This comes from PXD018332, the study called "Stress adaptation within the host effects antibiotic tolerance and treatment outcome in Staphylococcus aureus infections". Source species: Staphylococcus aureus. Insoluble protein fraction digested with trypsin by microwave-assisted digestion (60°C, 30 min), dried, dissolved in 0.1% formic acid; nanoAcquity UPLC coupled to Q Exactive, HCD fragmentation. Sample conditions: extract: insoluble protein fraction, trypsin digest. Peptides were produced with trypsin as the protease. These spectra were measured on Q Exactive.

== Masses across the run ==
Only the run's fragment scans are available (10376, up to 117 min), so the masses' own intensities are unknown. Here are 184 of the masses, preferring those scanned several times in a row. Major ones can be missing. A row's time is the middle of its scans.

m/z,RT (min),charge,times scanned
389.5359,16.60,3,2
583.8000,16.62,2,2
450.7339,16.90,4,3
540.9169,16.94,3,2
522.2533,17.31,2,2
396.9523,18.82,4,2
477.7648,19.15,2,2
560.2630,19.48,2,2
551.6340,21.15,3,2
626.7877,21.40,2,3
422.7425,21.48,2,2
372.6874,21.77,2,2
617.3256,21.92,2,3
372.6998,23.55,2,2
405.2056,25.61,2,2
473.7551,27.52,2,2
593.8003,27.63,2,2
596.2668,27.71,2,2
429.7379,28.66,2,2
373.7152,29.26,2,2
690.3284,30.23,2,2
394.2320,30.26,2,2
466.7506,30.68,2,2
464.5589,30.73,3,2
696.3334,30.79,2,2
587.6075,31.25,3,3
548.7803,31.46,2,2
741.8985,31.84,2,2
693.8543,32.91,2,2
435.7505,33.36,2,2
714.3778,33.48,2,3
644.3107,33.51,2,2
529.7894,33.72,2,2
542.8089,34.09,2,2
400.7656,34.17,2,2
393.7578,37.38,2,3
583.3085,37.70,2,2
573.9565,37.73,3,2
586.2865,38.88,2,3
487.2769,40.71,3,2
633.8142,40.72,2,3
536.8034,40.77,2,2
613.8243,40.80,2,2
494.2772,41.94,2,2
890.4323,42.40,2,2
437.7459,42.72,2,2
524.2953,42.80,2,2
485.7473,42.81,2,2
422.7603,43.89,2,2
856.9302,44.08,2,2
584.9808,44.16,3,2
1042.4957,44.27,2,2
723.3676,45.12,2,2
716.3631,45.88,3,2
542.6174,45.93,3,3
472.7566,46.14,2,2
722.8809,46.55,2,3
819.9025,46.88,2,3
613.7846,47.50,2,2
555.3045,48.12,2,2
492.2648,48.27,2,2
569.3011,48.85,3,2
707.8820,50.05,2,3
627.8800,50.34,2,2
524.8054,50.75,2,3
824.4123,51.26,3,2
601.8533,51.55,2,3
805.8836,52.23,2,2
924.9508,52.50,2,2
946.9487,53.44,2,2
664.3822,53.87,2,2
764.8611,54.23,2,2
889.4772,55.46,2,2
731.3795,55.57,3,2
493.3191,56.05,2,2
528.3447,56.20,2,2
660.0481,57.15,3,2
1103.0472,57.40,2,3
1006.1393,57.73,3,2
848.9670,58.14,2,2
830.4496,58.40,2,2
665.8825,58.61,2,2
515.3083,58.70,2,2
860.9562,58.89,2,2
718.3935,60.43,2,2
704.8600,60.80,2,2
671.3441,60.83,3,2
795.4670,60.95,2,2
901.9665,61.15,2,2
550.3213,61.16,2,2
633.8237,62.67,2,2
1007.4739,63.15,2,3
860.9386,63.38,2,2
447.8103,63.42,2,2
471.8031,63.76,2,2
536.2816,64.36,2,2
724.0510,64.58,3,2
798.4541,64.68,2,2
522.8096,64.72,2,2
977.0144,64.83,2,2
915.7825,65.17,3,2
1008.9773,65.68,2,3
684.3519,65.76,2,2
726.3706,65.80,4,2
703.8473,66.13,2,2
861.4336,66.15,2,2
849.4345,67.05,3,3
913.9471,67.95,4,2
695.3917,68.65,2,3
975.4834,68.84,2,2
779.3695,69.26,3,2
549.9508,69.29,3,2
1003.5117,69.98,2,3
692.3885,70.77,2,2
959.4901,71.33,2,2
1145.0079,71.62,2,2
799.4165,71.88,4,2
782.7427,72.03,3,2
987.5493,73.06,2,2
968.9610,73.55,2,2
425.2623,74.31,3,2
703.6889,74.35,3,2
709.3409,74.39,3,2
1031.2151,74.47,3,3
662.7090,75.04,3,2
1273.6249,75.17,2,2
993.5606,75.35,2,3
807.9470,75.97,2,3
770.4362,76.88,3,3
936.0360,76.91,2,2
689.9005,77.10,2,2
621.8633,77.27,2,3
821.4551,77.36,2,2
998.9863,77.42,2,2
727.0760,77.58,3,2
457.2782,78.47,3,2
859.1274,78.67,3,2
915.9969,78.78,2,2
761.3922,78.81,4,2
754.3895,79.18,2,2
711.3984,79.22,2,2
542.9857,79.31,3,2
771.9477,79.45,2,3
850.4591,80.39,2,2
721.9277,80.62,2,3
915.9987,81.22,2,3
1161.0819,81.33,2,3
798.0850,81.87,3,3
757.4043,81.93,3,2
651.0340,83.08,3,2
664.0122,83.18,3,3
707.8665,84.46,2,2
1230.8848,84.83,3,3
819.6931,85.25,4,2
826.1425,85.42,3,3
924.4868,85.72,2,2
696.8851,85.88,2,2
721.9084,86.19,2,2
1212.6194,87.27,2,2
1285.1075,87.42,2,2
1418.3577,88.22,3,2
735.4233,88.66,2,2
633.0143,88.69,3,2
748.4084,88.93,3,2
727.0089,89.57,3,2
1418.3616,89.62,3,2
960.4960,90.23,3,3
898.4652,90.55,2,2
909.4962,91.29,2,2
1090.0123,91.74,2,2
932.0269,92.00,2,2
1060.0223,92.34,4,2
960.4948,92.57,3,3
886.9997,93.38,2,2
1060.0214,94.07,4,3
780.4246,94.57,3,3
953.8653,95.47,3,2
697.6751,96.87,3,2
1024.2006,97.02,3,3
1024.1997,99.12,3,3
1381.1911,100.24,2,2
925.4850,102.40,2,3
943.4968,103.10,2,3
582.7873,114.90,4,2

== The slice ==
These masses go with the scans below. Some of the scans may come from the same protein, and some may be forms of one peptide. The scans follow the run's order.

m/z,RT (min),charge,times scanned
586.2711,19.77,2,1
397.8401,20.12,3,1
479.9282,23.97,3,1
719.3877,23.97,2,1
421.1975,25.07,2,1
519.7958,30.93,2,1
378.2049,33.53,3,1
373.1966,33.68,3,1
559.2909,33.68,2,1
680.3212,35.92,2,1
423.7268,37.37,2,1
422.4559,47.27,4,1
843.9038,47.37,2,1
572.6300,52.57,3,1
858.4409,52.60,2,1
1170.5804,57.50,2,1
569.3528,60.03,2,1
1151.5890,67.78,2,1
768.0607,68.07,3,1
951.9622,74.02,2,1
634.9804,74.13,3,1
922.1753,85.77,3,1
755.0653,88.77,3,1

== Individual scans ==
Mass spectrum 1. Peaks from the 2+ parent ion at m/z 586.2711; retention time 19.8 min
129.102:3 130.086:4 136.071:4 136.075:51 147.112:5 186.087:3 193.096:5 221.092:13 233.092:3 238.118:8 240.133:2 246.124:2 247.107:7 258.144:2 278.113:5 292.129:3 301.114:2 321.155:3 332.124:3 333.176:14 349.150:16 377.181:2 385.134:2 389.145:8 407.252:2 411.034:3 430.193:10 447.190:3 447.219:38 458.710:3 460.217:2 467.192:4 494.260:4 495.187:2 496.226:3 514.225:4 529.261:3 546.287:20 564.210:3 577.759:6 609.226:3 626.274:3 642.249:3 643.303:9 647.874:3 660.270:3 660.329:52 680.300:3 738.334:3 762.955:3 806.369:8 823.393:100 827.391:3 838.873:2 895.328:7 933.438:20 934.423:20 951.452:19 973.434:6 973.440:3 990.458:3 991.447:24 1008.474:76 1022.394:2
Peptide: YGQYNVNGEK, 0.99
Protein: Isoleucine--tRNA ligase (ileS, P41972)
What each peak is: {"y1": 147.11, "y3": 333.18, "y4": 447.22, "y5": 546.29, "y6": 660.33, "y7": 823.39, "y8": 951.45, "y9": 1008.47, "b2": 221.09, "b3": 349.15, "y1-H2O": 129.10, "y1-NH3": 130.09, "y2-H2O": 258.14, "y4-NH3": 430.19, "y5-NH3": 529.26, "y6-NH3": 643.30, "y7-NH3": 806.37, "y8-H2O": 933.44, "y8-NH3": 934.42, "y9-H2O": 990.46, "y9-NH3": 991.45, "y9-NH3^2": 496.23, "b3-NH3": 332.12, "b4-NH3": 495.19, "b5-NH3": 609.23, "a2": 193.10, "a3": 321.16, "precursor-NH3^2": 577.76, "int. GQ": 186.09, "int. YN": 278.11, "int. QY": 292.13, "int. NGE": 301.11, "int. YNV": 377.18, "Y immonium": 136.08}

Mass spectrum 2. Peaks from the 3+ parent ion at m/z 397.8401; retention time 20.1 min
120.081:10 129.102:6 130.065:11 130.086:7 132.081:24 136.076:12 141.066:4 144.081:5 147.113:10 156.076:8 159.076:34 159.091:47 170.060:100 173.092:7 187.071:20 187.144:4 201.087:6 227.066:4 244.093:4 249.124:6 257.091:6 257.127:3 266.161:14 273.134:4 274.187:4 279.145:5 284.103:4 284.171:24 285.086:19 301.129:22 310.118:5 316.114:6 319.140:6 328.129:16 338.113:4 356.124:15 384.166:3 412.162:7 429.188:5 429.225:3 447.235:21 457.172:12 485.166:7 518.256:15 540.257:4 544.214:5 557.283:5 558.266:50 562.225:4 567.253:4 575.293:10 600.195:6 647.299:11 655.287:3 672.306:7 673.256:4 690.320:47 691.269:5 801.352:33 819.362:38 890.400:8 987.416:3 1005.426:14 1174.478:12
Peptide: WDAEDQYHK, 0.99
Protein: Isoleucine--tRNA ligase (ileS, P41972)
What each peak is: {"y1": 147.11, "y2": 284.17, "y3": 447.24, "y4": 575.29, "y5": 690.32, "y6": 819.36, "y7": 890.40, "y8": 1005.43, "y1-H2O": 129.10, "y1-NH3": 130.09, "y2-H2O": 266.16, "y3-H2O": 429.23, "y4-H2O": 557.28, "y4-NH3": 558.27, "y5-H2O": 672.31, "y6-H2O": 801.35, "y8-H2O": 987.42, "b2-H2O": 284.10, "int. DA-CO": 159.08, "int. AE-CO": 173.09, "int. DA": 187.07, "int. AE": 201.09, "int. DQ": 244.09, "int. YH-CO": 273.13, "int. YH": 301.13, "int. DAE": 316.11, "int. QYH": 429.19, "int. DQYH": 544.21, "Y immonium": 136.08, "W immonium": 159.09}

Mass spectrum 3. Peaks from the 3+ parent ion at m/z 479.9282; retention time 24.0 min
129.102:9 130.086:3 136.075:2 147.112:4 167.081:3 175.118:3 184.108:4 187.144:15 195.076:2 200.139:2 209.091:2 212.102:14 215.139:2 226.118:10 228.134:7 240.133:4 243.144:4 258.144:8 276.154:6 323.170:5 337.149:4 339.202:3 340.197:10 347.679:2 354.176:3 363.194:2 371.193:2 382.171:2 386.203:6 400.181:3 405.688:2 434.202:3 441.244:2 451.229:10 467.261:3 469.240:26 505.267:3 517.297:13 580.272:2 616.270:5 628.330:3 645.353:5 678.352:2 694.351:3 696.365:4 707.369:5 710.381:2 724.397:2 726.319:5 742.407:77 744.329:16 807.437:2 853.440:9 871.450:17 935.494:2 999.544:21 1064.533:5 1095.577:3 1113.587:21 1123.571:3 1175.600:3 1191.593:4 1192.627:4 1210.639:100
Peptide: GGLPNKEPQIQEK, 0.99
Protein: Isoleucine--tRNA ligase (ileS, P41972)
What each peak is: {"y1": 147.11, "y2": 276.15, "y4": 517.30, "y5": 645.35, "y6": 742.41, "y7": 871.45, "y8": 999.54, "y9": 1113.59, "y10": 1210.64, "b3": 228.13, "b7": 696.37, "y1-H2O": 129.10, "y1-NH3": 130.09, "y2-H2O": 258.14, "y3-H2O": 386.20, "y5-NH3": 628.33, "y6-H2O": 724.40, "y6-NH3^2": 363.19, "y7-H2O": 853.44, "y9-H2O": 1095.58, "y10-H2O": 1192.63, "b7-H2O": 678.35, "a3": 200.14, "int. PN-CO": 184.11, "int. PN": 212.10, "int. PQ": 226.12, "int. NK": 243.14, "int. PQI": 339.20, "int. PNK": 340.20, "int. IQE": 371.19, "int. PQIQ": 467.26, "int. PNKE": 469.24, "int. PNKEPQ": 694.35}

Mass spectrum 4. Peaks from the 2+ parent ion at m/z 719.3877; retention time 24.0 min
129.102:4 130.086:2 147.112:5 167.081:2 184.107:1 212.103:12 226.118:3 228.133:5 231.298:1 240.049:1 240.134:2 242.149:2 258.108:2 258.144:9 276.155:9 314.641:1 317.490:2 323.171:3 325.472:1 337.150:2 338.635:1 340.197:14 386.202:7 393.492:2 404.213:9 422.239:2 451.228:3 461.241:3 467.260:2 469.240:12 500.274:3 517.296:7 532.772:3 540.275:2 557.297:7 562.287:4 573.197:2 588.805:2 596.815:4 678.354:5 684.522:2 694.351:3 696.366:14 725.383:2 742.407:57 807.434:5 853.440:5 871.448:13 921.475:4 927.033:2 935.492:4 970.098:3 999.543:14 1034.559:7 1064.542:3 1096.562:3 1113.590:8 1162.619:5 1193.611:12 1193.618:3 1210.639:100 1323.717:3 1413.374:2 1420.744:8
Same neutral mass as scan 3, at another charge and at about the same time. Shared peaks include scan 3's y1, y2, y4, y6, y7, y8, y9 and y10.
Peptide: GGLPNKEPQIQEK, 0.99
Protein: Isoleucine--tRNA ligase (ileS, P41972)
What each peak is: {"y1": 147.11, "y2": 276.16, "y3": 404.21, "y4": 517.30, "y6": 742.41, "y7": 871.45, "y8": 999.54, "y8^2": 500.27, "y9": 1113.59, "y9^2": 557.30, "y10": 1210.64, "y11": 1323.72, "b3": 228.13, "b7": 696.37, "b9": 921.48, "b9^2": 461.24, "b10": 1034.56, "b11": 1162.62, "y1-H2O": 129.10, "y1-NH3": 130.09, "y2-H2O": 258.14, "y3-H2O": 386.20, "y6-NH3": 725.38, "y7-H2O": 853.44, "y9-NH3": 1096.56, "y10-NH3": 1193.62, "y10-H2O^2": 596.82, "b7-H2O": 678.35, "int. PN-CO": 184.11, "int. PN": 212.10, "int. PQ": 226.12, "int. QI": 242.15, "int. QE": 258.11, "int. PNK": 340.20, "int. PQIQ": 467.26, "int. PNKE": 469.24, "int. PNKEPQ": 694.35}

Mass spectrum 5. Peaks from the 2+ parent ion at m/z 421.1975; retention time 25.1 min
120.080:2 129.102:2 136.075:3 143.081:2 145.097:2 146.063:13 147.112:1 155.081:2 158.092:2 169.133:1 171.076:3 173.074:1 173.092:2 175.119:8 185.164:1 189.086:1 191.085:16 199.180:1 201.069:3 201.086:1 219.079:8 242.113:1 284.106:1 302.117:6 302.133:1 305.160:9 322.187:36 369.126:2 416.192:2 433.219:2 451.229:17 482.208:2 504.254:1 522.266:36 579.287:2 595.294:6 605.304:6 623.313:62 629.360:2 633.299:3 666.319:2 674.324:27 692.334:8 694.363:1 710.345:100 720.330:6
Peptide: MSTAEFR, 0.99
Protein: Isoleucine--tRNA ligase (ileS, P41972)
What each peak is: {"y1": 175.12, "y2": 322.19, "y3": 451.23, "y4": 522.27, "y5": 623.31, "y6": 710.35, "b2": 219.08, "y1-NH3": 158.09, "y2-NH3": 305.16, "y3-H2O": 433.22, "y4-H2O": 504.25, "y5-H2O": 605.30, "y6-H2O": 692.33, "b2-H2O": 201.07, "b3-H2O": 302.12, "a2": 191.09, "int. TA-CO": 145.10, "int. TA-H2O": 155.08, "int. ST-H2O": 171.08, "int. TA": 173.09, "int. ST": 189.09, "int. AE": 201.09, "int. TAE": 302.13, "F immonium": 120.08}

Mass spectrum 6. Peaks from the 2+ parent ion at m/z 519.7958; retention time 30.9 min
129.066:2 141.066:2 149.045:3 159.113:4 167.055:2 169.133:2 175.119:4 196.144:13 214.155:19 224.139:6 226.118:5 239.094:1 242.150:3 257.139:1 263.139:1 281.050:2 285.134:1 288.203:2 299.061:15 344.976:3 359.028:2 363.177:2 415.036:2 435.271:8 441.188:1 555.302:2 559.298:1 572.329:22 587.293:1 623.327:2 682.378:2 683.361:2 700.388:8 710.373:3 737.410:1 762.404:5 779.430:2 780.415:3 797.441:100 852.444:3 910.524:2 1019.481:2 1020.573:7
Peptide: QLPQHFIR, 0.99
Protein: Uncharacterized HTH-type transcriptional regulator SAV2363 (SAV2363, Q99RR4)
What each peak is: {"y1": 175.12, "y2": 288.20, "y3": 435.27, "y4": 572.33, "y5": 700.39, "y6": 797.44, "y7": 910.52, "b2": 242.15, "y4-NH3": 555.30, "y5-NH3": 683.36, "y6-NH3": 780.42, "b2-H2O": 224.14, "b5-NH3": 587.29, "a2": 214.16, "int. PQ": 226.12, "int. HF-CO": 257.14, "int. HF": 285.13, "int. PQH": 363.18, "int. PQHFI": 623.33}

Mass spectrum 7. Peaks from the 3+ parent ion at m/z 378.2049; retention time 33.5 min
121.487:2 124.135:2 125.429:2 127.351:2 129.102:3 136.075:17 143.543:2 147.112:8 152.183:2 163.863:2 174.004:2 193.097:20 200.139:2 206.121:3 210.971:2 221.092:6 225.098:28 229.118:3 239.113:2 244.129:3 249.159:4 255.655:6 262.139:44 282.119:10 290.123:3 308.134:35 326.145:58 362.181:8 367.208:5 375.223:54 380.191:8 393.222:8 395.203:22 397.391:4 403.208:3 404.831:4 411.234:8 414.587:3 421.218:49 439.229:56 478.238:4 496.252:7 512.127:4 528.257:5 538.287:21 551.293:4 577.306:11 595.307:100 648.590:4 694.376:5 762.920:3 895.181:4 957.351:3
Peptide: SHTLVGYIDK, 0.99
Protein: Uncharacterized HTH-type transcriptional regulator SAV2363 (SAV2363, Q99RR4)
What each peak is: {"y1": 147.11, "y2": 262.14, "y3": 375.22, "y4": 538.29, "y5": 595.31, "y6": 694.38, "b2": 225.10, "b3": 326.15, "b4": 439.23, "y1-H2O": 129.10, "y2-H2O": 244.13, "b3-H2O": 308.13, "b4-H2O": 421.22, "b6-H2O": 577.31, "a4": 411.23, "int. GY-CO": 193.10, "int. GY": 221.09, "int. ID": 229.12, "int. HT": 239.11, "Y immonium": 136.08}

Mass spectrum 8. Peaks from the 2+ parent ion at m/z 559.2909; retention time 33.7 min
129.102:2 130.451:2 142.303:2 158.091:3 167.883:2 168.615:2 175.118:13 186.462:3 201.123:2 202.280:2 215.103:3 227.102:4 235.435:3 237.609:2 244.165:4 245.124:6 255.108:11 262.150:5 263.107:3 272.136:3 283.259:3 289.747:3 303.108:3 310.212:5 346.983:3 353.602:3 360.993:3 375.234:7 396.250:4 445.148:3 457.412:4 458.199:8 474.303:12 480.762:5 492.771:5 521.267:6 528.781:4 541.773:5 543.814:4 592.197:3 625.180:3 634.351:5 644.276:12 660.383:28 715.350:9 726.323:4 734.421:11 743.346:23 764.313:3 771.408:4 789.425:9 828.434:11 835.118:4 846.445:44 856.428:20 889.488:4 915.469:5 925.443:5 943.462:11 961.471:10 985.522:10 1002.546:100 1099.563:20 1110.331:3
Peptide: DRGEWVISR, 0.99
Protein: Isoleucine--tRNA ligase (ileS, P41972)
What each peak is: {"y1": 175.12, "y2": 262.15, "y3": 375.23, "y4": 474.30, "y5": 660.38, "y6": 789.43, "y7": 846.45, "y8": 1002.55, "b2": 272.14, "b4": 458.20, "b5": 644.28, "b6": 743.35, "b7": 856.43, "b8": 943.46, "y1-NH3": 158.09, "y2-NH3": 245.12, "y6-H2O": 771.41, "y7-H2O": 828.43, "y8-NH3": 985.52, "y8-H2O^2": 492.77, "b2-NH3": 255.11, "b6-NH3": 726.32, "b8-H2O": 925.44, "a6": 715.35, "a8": 915.47, "int. IS": 201.12}

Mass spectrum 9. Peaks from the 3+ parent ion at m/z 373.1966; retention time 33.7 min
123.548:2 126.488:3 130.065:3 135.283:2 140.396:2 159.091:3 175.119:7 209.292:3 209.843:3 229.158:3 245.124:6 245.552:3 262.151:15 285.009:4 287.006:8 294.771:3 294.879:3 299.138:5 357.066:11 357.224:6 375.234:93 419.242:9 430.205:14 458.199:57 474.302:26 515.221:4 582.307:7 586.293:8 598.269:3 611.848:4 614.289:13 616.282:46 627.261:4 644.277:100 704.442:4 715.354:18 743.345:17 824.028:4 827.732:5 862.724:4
The same neutral mass as scan 8, at another charge and at about the same time. Recurring here: that scan's b4, b5, b6, y1, y2, y3 and y4.
Peptide: DRGEWVISR, 0.99
Protein: Isoleucine--tRNA ligase (ileS, P41972)
What each peak is: {"y1": 175.12, "y2": 262.15, "y3": 375.23, "y4": 474.30, "b4": 458.20, "b5": 644.28, "b6": 743.35, "y2-NH3": 245.12, "y3-H2O": 357.22, "a4": 430.21, "a5": 616.28, "a6": 715.35, "W immonium": 159.09}

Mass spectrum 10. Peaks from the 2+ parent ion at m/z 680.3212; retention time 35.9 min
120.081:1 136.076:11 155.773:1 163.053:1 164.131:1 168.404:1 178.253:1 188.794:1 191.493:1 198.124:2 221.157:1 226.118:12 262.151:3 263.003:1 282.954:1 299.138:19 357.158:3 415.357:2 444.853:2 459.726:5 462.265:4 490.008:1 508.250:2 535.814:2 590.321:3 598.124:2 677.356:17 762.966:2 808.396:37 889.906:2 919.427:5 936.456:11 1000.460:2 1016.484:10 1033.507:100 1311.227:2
Peptide: YYPQMSQSLSR, 0.99
Protein: Cell division protein DivIB (divIB, A0AAN1ZNK3)
What each peak is: {"y2": 262.15, "y4": 462.27, "y5": 590.32, "y6": 677.36, "y7": 808.40, "y8": 936.46, "y9": 1033.51, "y8-NH3": 919.43, "y8-H2O^2": 459.73, "y9-NH3": 1016.48, "y9-H2O^2": 508.25, "a2": 299.14, "int. PQ-CO": 198.12, "int. PQ": 226.12, "int. PQM": 357.16, "Y immonium": 136.08}

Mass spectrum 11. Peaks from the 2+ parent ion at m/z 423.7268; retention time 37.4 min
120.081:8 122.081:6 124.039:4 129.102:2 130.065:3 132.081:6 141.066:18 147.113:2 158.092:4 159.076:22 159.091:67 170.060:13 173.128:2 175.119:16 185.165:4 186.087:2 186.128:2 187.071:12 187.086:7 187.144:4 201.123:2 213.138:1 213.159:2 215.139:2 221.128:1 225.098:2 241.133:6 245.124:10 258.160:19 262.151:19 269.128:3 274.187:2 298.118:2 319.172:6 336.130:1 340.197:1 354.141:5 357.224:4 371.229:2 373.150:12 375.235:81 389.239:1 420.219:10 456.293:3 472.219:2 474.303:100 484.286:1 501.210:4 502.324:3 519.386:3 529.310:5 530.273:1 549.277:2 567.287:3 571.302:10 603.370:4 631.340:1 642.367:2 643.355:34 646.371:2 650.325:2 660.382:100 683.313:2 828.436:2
Against scan 8, the neutral mass is about 271.13 Da lighter. The peaks in common include that scan's y1, y2, y3, y4 and y5. Shifted by that mass: that scan's b4 to 187.07 (b2 here), b5 to 373.15 (b3 here), b6 to 472.22 (b4 here).
Peptide: GEWVISR, 0.99
Protein: Isoleucine--tRNA ligase (ileS, P41972)
What each peak is: {"y1": 175.12, "y2": 262.15, "y3": 375.24, "y4": 474.30, "y5": 660.38, "b2": 187.07, "b3": 373.15, "b4": 472.22, "y1-NH3": 158.09, "y2-NH3": 245.12, "y3-H2O": 357.22, "y4-H2O": 456.29, "y5-H2O": 642.37, "y5-NH3": 643.36, "b5-H2O": 567.29, "a2": 159.08, "int. IS-CO": 173.13, "int. VI-CO": 185.17, "int. IS": 201.12, "int. VI": 213.16, "W immonium": 159.09}
Likely interfering peptide: DTHFVTFTGSR (3+, m/z 423.21): y3 319.17, b3 354.14, y4 420.22, b4 501.21

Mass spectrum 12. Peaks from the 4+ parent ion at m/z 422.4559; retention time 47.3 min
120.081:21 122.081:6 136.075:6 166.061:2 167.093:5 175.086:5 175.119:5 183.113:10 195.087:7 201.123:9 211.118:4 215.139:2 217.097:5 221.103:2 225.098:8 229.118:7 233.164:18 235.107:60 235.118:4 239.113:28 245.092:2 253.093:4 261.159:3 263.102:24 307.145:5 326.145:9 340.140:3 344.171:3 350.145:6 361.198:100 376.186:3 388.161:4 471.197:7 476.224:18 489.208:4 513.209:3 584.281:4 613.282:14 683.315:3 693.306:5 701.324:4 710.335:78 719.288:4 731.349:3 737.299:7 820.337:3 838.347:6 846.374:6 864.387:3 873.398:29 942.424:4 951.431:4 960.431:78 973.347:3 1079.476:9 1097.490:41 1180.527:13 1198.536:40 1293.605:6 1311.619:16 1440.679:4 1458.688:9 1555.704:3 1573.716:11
Peptide: LDFITHSYPHDWR, 0.99
Protein: Isoleucine--tRNA ligase (ileS, P41972)
What each peak is: {"y1": 175.12, "y2": 361.20, "y3": 476.22, "y4": 613.28, "y4^2": 307.15, "y5": 710.34, "y6": 873.40, "y7": 960.43, "y8": 1097.49, "y9": 1198.54, "y10": 1311.62, "y11": 1458.69, "y12": 1573.72, "b2": 229.12, "b3": 376.19, "y2-NH3": 344.17, "y5-NH3": 693.31, "y7-H2O": 942.42, "y8-H2O": 1079.48, "y9-H2O": 1180.53, "y10-H2O": 1293.61, "y11-H2O": 1440.68, "y12-H2O": 1555.70, "a2": 201.12, "int. TH-CO": 211.12, "int. IT": 215.14, "int. TH-H2O": 221.10, "int. HS": 225.10, "int. FI-CO": 233.16, "int. DF-CO": 235.11, "int. PH": 235.12, "int. TH": 239.11, "int. HD": 253.09, "int. FI": 261.16, "int. DF": 263.10, "int. THS": 326.15, "int. PHD": 350.15, "int. HSY": 388.16, "int. THSY": 489.21, "int. YPHD": 513.21, "F immonium": 120.08, "Y immonium": 136.08}

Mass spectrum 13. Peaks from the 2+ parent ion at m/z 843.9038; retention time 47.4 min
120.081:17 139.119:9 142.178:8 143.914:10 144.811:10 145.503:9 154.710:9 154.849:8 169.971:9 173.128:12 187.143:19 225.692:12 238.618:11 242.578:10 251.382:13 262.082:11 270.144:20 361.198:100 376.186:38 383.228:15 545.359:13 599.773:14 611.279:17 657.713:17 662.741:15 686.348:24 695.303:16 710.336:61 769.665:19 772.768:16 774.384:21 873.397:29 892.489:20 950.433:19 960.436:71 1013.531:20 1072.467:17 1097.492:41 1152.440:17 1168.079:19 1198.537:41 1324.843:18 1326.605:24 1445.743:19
Same neutral mass as scan 12, at another charge and at about the same time. Recurring here: scan 12's b3, y2, y5, y6, y7, y8 and y9.
Peptide: LDFITHSYPHDWR, 0.99
Protein: Isoleucine--tRNA ligase (ileS, P41972)
What each peak is: {"y2": 361.20, "y5": 710.34, "y6": 873.40, "y7": 960.44, "y8": 1097.49, "y9": 1198.54, "y9^2": 599.77, "b3": 376.19, "b11": 1326.61, "F immonium": 120.08}

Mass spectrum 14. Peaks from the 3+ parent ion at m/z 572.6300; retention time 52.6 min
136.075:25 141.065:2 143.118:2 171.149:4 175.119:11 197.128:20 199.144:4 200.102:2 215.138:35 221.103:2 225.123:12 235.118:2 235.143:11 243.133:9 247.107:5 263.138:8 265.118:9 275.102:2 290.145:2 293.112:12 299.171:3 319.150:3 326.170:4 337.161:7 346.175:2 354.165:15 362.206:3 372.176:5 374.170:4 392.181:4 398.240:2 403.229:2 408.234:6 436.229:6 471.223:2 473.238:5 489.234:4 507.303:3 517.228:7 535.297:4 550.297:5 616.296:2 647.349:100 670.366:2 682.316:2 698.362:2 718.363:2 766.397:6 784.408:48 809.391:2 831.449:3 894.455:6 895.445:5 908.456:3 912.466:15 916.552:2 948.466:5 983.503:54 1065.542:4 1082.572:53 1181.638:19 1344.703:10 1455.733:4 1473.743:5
Peptide: ELEYVVAQHPFLDR, 0.99
Protein: Isoleucine--tRNA ligase (ileS, P41972)
What each peak is: {"y1": 175.12, "y2": 290.15, "y3": 403.23, "y4": 550.30, "y5": 647.35, "y6": 784.41, "y7": 912.47, "y8": 983.50, "y9": 1082.57, "y10": 1181.64, "y11": 1344.70, "y12": 1473.74, "b2": 243.13, "b3": 372.18, "y6-H2O": 766.40, "y7-H2O": 894.46, "y7-NH3": 895.45, "y9-NH3": 1065.54, "y12-H2O": 1455.73, "b2-H2O": 225.12, "b3-H2O": 354.17, "b4-H2O": 517.23, "b5-H2O": 616.30, "a2": 215.14, "int. VV-CO": 171.15, "int. VV": 199.14, "int. AQ": 200.10, "int. HP": 235.12, "int. YV-CO": 235.14, "int. YV": 263.14, "int. EY-CO": 265.12, "int. EY-H2O": 275.10, "int. EY": 293.11, "int. VAQ": 299.17, "int. AQH": 337.16, "int. YVV": 362.21, "int. EYV-H2O": 374.17, "int. EYV": 392.18, "int. VVAQ": 398.24, "int. VAQH": 436.23, "int. PFLD": 473.24, "Y immonium": 136.08}

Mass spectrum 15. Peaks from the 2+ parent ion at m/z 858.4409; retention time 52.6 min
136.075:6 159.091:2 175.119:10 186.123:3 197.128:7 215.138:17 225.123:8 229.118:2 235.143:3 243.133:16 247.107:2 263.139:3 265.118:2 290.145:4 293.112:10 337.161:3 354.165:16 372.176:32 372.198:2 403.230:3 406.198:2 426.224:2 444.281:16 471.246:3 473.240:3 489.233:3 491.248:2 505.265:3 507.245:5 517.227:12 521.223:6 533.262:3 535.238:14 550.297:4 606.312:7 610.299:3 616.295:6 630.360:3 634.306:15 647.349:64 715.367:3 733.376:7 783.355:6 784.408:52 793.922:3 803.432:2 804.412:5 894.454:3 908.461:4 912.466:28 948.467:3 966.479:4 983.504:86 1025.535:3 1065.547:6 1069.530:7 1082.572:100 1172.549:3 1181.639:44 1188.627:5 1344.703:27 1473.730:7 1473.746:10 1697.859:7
Same neutral mass as scan 14, at another charge and at about the same time. Recurring here: that scan's y5, y6, y7, y8, y9, y10, y11 and y12.
Peptide: ELEYVVAQHPFLDR, 0.99
Protein: Isoleucine--tRNA ligase (ileS, P41972)
What each peak is: {"y1": 175.12, "y2": 290.15, "y3": 403.23, "y4": 550.30, "y5": 647.35, "y6": 784.41, "y7": 912.47, "y8": 983.50, "y9": 1082.57, "y10": 1181.64, "y11": 1344.70, "y12": 1473.75, "y13^2": 793.92, "b2": 243.13, "b3": 372.18, "b4": 535.24, "b5": 634.31, "b6": 733.38, "b7": 804.41, "b9": 1069.53, "y7-H2O": 894.45, "y8-NH3": 966.48, "y9-NH3": 1065.55, "b2-H2O": 225.12, "b3-H2O": 354.17, "b4-H2O": 517.23, "b5-H2O": 616.30, "b6-H2O": 715.37, "a2": 215.14, "a4": 507.25, "a5": 606.31, "int. LD": 229.12, "int. YV-CO": 235.14, "int. YV": 263.14, "int. EY-CO": 265.12, "int. EY": 293.11, "int. AQH": 337.16, "int. LEY": 406.20, "int. PFLD": 473.24, "int. EYVV": 491.25, "int. LEYV": 505.27, "Y immonium": 136.08}

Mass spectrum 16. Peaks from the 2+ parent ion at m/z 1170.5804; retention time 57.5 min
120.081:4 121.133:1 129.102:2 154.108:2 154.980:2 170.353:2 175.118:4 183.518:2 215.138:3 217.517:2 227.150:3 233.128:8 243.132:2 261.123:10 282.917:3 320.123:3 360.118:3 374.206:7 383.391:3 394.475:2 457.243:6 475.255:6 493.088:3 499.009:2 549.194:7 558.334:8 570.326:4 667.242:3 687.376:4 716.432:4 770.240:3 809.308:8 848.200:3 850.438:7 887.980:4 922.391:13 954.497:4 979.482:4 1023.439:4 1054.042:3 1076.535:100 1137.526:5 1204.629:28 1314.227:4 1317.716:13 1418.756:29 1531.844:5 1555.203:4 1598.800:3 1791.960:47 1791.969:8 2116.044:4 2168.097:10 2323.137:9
Peptide: GDFNDPYITLKPEYEAAQIR, 0.99
Protein: Isoleucine--tRNA ligase (ileS, P41972)
What each peak is: {"y1": 175.12, "y5": 558.33, "y6": 687.38, "y7": 850.44, "y8": 979.48, "y9": 1076.54, "y10": 1204.63, "y11": 1317.72, "y12": 1418.76, "y13": 1531.84, "y15": 1791.96, "y18": 2168.10, "b3": 320.12, "b5": 549.19, "b7": 809.31, "b8": 922.39, "b9": 1023.44, "int. IT": 215.14, "int. PY-CO": 233.13, "int. PY": 261.12, "int. PYI": 374.21, "int. PYIT": 475.26, "int. PYITLK": 716.43, "F immonium": 120.08}

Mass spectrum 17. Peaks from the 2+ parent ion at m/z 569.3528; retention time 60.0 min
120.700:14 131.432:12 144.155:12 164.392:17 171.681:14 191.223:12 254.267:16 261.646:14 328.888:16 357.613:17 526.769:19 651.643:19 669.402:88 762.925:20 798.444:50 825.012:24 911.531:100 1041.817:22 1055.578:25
Peptide: LLLEPNGLIR, 0.90
Protein: Uncharacterized HTH-type transcriptional regulator SAV2363 (SAV2363, Q99RR4)
What each peak is: {"y6": 669.40, "y7": 798.44, "y8": 911.53}

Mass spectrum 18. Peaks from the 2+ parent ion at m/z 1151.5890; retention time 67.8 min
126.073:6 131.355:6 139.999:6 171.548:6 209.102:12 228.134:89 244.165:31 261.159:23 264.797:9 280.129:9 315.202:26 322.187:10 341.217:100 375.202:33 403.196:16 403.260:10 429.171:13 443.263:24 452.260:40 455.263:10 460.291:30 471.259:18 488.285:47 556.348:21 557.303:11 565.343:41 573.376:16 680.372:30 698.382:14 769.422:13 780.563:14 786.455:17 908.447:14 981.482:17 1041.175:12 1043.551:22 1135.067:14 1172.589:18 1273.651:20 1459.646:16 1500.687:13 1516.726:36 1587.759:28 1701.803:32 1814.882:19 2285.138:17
Peptide: LNLFINANETESYIDIHAPK, 0.99
Protein: Uncharacterized HTH-type transcriptional regulator SAV2363 (SAV2363, Q99RR4)
What each peak is: {"y2": 244.17, "y3": 315.20, "y4": 452.26, "y5": 565.34, "y6": 680.37, "y9": 1043.55, "y10": 1172.59, "y13": 1516.73, "y14": 1587.76, "y15": 1701.80, "y16": 1814.88, "y17^2": 981.48, "b2": 228.13, "b3": 341.22, "b4": 488.29, "b7": 786.46, "b4-NH3": 471.26, "b6-NH3": 698.38, "b7-NH3": 769.42, "a4": 460.29, "int. HA": 209.10, "int. LF": 261.16, "int. IHA": 322.19, "int. NLF": 375.20, "int. NANE": 429.17}

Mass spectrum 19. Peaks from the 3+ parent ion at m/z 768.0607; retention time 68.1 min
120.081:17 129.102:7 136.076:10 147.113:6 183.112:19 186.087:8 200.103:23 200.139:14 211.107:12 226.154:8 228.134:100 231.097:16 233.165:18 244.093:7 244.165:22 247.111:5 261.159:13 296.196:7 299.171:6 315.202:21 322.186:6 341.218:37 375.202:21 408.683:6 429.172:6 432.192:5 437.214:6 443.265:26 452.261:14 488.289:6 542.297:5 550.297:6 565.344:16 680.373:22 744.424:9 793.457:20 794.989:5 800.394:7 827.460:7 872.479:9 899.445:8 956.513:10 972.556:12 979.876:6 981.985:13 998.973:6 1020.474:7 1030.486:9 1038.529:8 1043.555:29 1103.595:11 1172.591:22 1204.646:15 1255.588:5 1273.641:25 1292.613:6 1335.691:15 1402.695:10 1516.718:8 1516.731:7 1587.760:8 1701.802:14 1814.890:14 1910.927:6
Same neutral mass as scan 18, at another charge and at about the same time. Shared peaks include scan 18's y5, y6, y9, y10, y13, y14, y15 and y16.
Peptide: LNLFINANETESYIDIHAPK, 0.99
Protein: Uncharacterized HTH-type transcriptional regulator SAV2363 (SAV2363, Q99RR4)
What each peak is: {"y1": 147.11, "y2": 244.17, "y3": 315.20, "y4": 452.26, "y5": 565.34, "y6": 680.37, "y7": 793.46, "y8": 956.51, "y9": 1043.56, "y10": 1172.59, "y11": 1273.64, "y12": 1402.70, "y13": 1516.73, "y14": 1587.76, "y15": 1701.80, "y16": 1814.89, "b2": 228.13, "b3": 341.22, "b4": 488.29, "y1-H2O": 129.10, "y2-H2O": 226.15, "y16-NH3^2": 899.45, "b2-NH3": 211.11, "a2": 200.14, "int. NA": 186.09, "int. ET": 231.10, "int. LF-CO": 233.17, "int. NE": 244.09, "int. LF": 261.16, "int. INA": 299.17, "int. IHA": 322.19, "int. NLF": 375.20, "int. NANE": 429.17, "int. DIHA": 437.21, "F immonium": 120.08, "Y immonium": 136.08}

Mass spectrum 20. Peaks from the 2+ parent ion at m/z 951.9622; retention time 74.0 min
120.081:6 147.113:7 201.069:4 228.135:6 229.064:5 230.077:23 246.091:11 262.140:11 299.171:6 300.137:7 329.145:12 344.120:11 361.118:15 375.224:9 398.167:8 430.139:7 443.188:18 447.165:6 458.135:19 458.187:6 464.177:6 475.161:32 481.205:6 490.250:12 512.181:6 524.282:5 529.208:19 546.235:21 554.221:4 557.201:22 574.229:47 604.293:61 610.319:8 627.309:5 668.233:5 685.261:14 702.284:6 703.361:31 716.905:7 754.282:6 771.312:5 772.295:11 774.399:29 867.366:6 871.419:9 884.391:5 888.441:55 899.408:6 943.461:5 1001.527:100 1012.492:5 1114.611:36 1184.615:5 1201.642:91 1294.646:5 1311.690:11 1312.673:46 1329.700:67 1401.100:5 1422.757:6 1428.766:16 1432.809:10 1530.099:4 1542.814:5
Peptide: MNDNVQSIINAVNDLDK, 0.99
Protein: a variant or close relative of Uncharacterized HTH-type transcriptional regulator SAV2363 (SAV2363, Q99RR4)
What each peak is: {"y1": 147.11, "y2": 262.14, "y3": 375.22, "y4": 490.25, "y5": 604.29, "y6": 703.36, "y7": 774.40, "y8": 888.44, "y9": 1001.53, "y10": 1114.61, "y11": 1201.64, "y12": 1329.70, "y13": 1428.77, "y14": 1542.81, "b2": 246.09, "b3": 361.12, "b4": 475.16, "b5": 574.23, "b6": 702.28, "y8-NH3": 871.42, "y11-NH3": 1184.62, "y12-H2O": 1311.69, "y12-NH3": 1312.67, "b2-NH3": 229.06, "b4-NH3": 458.14, "b5-NH3": 557.20, "b6-NH3": 685.26, "b7-H2O": 771.31, "b7-NH3": 772.30, "b8-H2O": 884.39, "a4": 447.17, "a5": 546.24, "int. VQ": 228.14, "int. ND": 230.08, "int. INA": 299.17, "int. DNV": 329.15, "int. NDN": 344.12, "int. NDNV": 443.19, "int. NDLD": 458.19}

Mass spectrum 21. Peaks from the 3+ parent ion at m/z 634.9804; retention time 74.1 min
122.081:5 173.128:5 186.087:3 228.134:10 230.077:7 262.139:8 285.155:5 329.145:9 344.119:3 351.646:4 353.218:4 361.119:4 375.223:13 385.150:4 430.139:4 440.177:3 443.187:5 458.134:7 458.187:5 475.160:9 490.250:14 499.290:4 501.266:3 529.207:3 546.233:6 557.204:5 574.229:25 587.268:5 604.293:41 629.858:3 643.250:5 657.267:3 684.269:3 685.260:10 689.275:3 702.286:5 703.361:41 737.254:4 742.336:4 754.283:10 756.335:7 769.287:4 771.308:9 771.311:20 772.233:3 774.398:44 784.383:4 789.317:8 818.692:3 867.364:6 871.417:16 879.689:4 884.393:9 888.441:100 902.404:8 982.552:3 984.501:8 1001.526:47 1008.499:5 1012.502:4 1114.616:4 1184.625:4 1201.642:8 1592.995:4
The same neutral mass as scan 20, at another charge and at about the same time. Recurring here: that scan's y4, y5, y6, y7, y8, y9, y10 and y11.
Peptide: MNDNVQSIINAVNDLDK, 0.99
Protein: a variant or close relative of Uncharacterized HTH-type transcriptional regulator SAV2363 (SAV2363, Q99RR4)
What each peak is: {"y2": 262.14, "y3": 375.22, "y4": 490.25, "y5": 604.29, "y6": 703.36, "y7": 774.40, "y8": 888.44, "y9": 1001.53, "y9^2": 501.27, "y10": 1114.62, "y11": 1201.64, "b3": 361.12, "b4": 475.16, "b5": 574.23, "b6": 702.29, "b7": 789.32, "b8": 902.40, "y5-NH3": 587.27, "y8-NH3": 871.42, "y9-NH3": 984.50, "y11-NH3": 1184.63, "b4-NH3": 458.13, "b5-NH3": 557.20, "b6-NH3": 685.26, "b7-H2O": 771.31, "b8-H2O": 884.39, "a5": 546.23, "int. NA": 186.09, "int. VQ": 228.13, "int. ND": 230.08, "int. NAV": 285.16, "int. DNV": 329.15, "int. NDN": 344.12, "int. NDNV": 443.19, "int. NDLD": 458.19}

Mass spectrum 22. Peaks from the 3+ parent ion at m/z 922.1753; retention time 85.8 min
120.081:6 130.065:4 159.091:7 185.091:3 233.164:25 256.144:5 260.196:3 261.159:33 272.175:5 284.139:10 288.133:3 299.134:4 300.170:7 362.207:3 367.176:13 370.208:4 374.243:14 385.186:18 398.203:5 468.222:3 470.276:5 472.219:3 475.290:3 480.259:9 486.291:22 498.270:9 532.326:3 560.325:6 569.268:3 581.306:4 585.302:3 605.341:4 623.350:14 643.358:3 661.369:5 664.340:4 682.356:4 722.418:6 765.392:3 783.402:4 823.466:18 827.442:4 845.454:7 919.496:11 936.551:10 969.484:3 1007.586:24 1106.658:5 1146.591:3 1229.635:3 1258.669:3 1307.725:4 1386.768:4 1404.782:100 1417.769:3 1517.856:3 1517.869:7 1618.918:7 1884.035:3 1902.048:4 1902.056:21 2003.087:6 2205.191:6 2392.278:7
Peptide: FIIWTTTPWTIPSNVAITVHPELK, 0.99
Protein: Isoleucine--tRNA ligase (ileS, P41972)
What each peak is: {"y2": 260.20, "y4": 486.29, "y5": 623.35, "y6": 722.42, "y7": 823.47, "y8": 936.55, "y9": 1007.59, "y10": 1106.66, "y12": 1307.73, "y13": 1404.78, "y14": 1517.87, "y15": 1618.92, "y17": 1902.05, "y18": 2003.09, "y20": 2205.19, "b2": 261.16, "b3": 374.24, "b4": 560.33, "b5": 661.37, "b9": 1146.59, "y5-H2O": 605.34, "y13-H2O": 1386.77, "y17-H2O": 1884.04, "b5-H2O": 643.36, "b7-H2O": 845.45, "b10-H2O": 1229.64, "a2": 233.16, "a4": 532.33, "int. PS": 185.09, "int. PW-CO": 256.14, "int. IW-CO": 272.18, "int. PW": 284.14, "int. WT": 288.13, "int. PSN": 299.13, "int. IW": 300.17, "int. TPW-H2O": 367.18, "int. TPW": 385.19, "int. PSNV": 398.20, "int. PWTI": 498.27, "int. PWTIPS": 682.36, "F immonium": 120.08, "W immonium": 159.09}

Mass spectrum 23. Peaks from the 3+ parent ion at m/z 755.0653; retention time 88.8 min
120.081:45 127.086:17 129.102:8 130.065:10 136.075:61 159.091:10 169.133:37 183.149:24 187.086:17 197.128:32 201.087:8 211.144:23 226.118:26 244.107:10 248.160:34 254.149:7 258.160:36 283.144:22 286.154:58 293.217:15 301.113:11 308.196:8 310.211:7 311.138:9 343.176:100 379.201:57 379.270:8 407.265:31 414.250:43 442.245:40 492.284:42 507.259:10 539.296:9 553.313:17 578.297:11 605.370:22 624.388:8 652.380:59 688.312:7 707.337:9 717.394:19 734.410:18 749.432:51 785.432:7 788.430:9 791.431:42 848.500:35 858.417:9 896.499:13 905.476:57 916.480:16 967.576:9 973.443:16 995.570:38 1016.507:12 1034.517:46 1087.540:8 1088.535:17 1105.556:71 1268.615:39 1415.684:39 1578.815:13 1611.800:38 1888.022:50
Peptide: VWGVPLPVFYAENGEIIMTK, 0.99
Protein: Isoleucine--tRNA ligase (ileS, P41972)
What each peak is: {"y2": 248.16, "y3": 379.20, "y4": 492.28, "y5": 605.37, "y6": 734.41, "y7": 791.43, "y8": 905.48, "y9": 1034.52, "y10": 1105.56, "y11": 1268.62, "y12": 1415.68, "y14": 1611.80, "b2": 286.15, "b3": 343.18, "b4": 442.25, "b5": 539.30, "b6": 652.38, "b7": 749.43, "b8": 848.50, "b9": 995.57, "y1-H2O": 129.10, "y9-H2O": 1016.51, "y10-H2O": 1087.54, "y10-NH3": 1088.54, "a2": 258.16, "a4": 414.25, "a6": 624.39, "a9": 967.58, "int. VP-CO": 169.13, "int. PL-CO": 183.15, "int. VP": 197.13, "int. AE": 201.09, "int. PL": 211.14, "int. WG": 244.11, "int. GVP": 254.15, "int. FY-CO": 283.14, "int. ENG": 301.11, "int. PLP": 308.20, "int. VPL": 310.21, "int. FY": 311.14, "int. VPLP": 407.27, "int. PVFY": 507.26, "int. PVFYA": 578.30, "int. PVFYAE": 707.34, "int. PLPVFY": 717.39, "F immonium": 120.08, "Y immonium": 136.08, "W immonium": 159.09}

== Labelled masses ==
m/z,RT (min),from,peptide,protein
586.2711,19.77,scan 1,YGQYNVNGEK,ileS
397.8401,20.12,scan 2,WDAEDQYHK,ileS
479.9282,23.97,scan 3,GGLPNKEPQIQEK,ileS
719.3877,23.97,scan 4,GGLPNKEPQIQEK,ileS
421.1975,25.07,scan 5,MSTAEFR,ileS
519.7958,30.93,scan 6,QLPQHFIR,SAV2363
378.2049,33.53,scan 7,SHTLVGYIDK,SAV2363
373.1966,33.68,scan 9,DRGEWVISR,ileS
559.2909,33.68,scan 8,DRGEWVISR,ileS
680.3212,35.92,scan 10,YYPQMSQSLSR,divIB
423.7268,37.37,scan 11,GEWVISR,ileS
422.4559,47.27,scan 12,LDFITHSYPHDWR,ileS
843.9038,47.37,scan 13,LDFITHSYPHDWR,ileS
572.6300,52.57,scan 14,ELEYVVAQHPFLDR,ileS
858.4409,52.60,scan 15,ELEYVVAQHPFLDR,ileS
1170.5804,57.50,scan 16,GDFNDPYITLKPEYEAAQIR,ileS
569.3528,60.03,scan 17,LLLEPNGLIR,SAV2363
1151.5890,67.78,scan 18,LNLFINANETESYIDIHAPK,SAV2363
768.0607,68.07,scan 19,LNLFINANETESYIDIHAPK,SAV2363
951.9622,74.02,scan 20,MNDNVQSIINAVNDLDK,a variant or close relative of SAV2363
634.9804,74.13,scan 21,MNDNVQSIINAVNDLDK,a variant or close relative of SAV2363
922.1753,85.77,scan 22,FIIWTTTPWTIPSNVAITVHPELK,ileS
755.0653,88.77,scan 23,VWGVPLPVFYAENGEIIMTK,ileS

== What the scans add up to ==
- Scans 1, 2, 3, 4, 5, 8, 9, 11, 12, 13, 14, 15, 16, 22 and 23: 11 peptides of Isoleucine--tRNA ligase (ileS, P41972). These scans cover residues 18-39, 115-121, 146-165, 227-260, 292-305, 387-399, 447-455 and 458-477 of its 917 residues.
- Scans 6, 7, 17, 18, 19, 20 and 21: 5 peptides of Uncharacterized HTH-type transcriptional regulator SAV2363 (SAV2363, Q99RR4) or of its close relatives.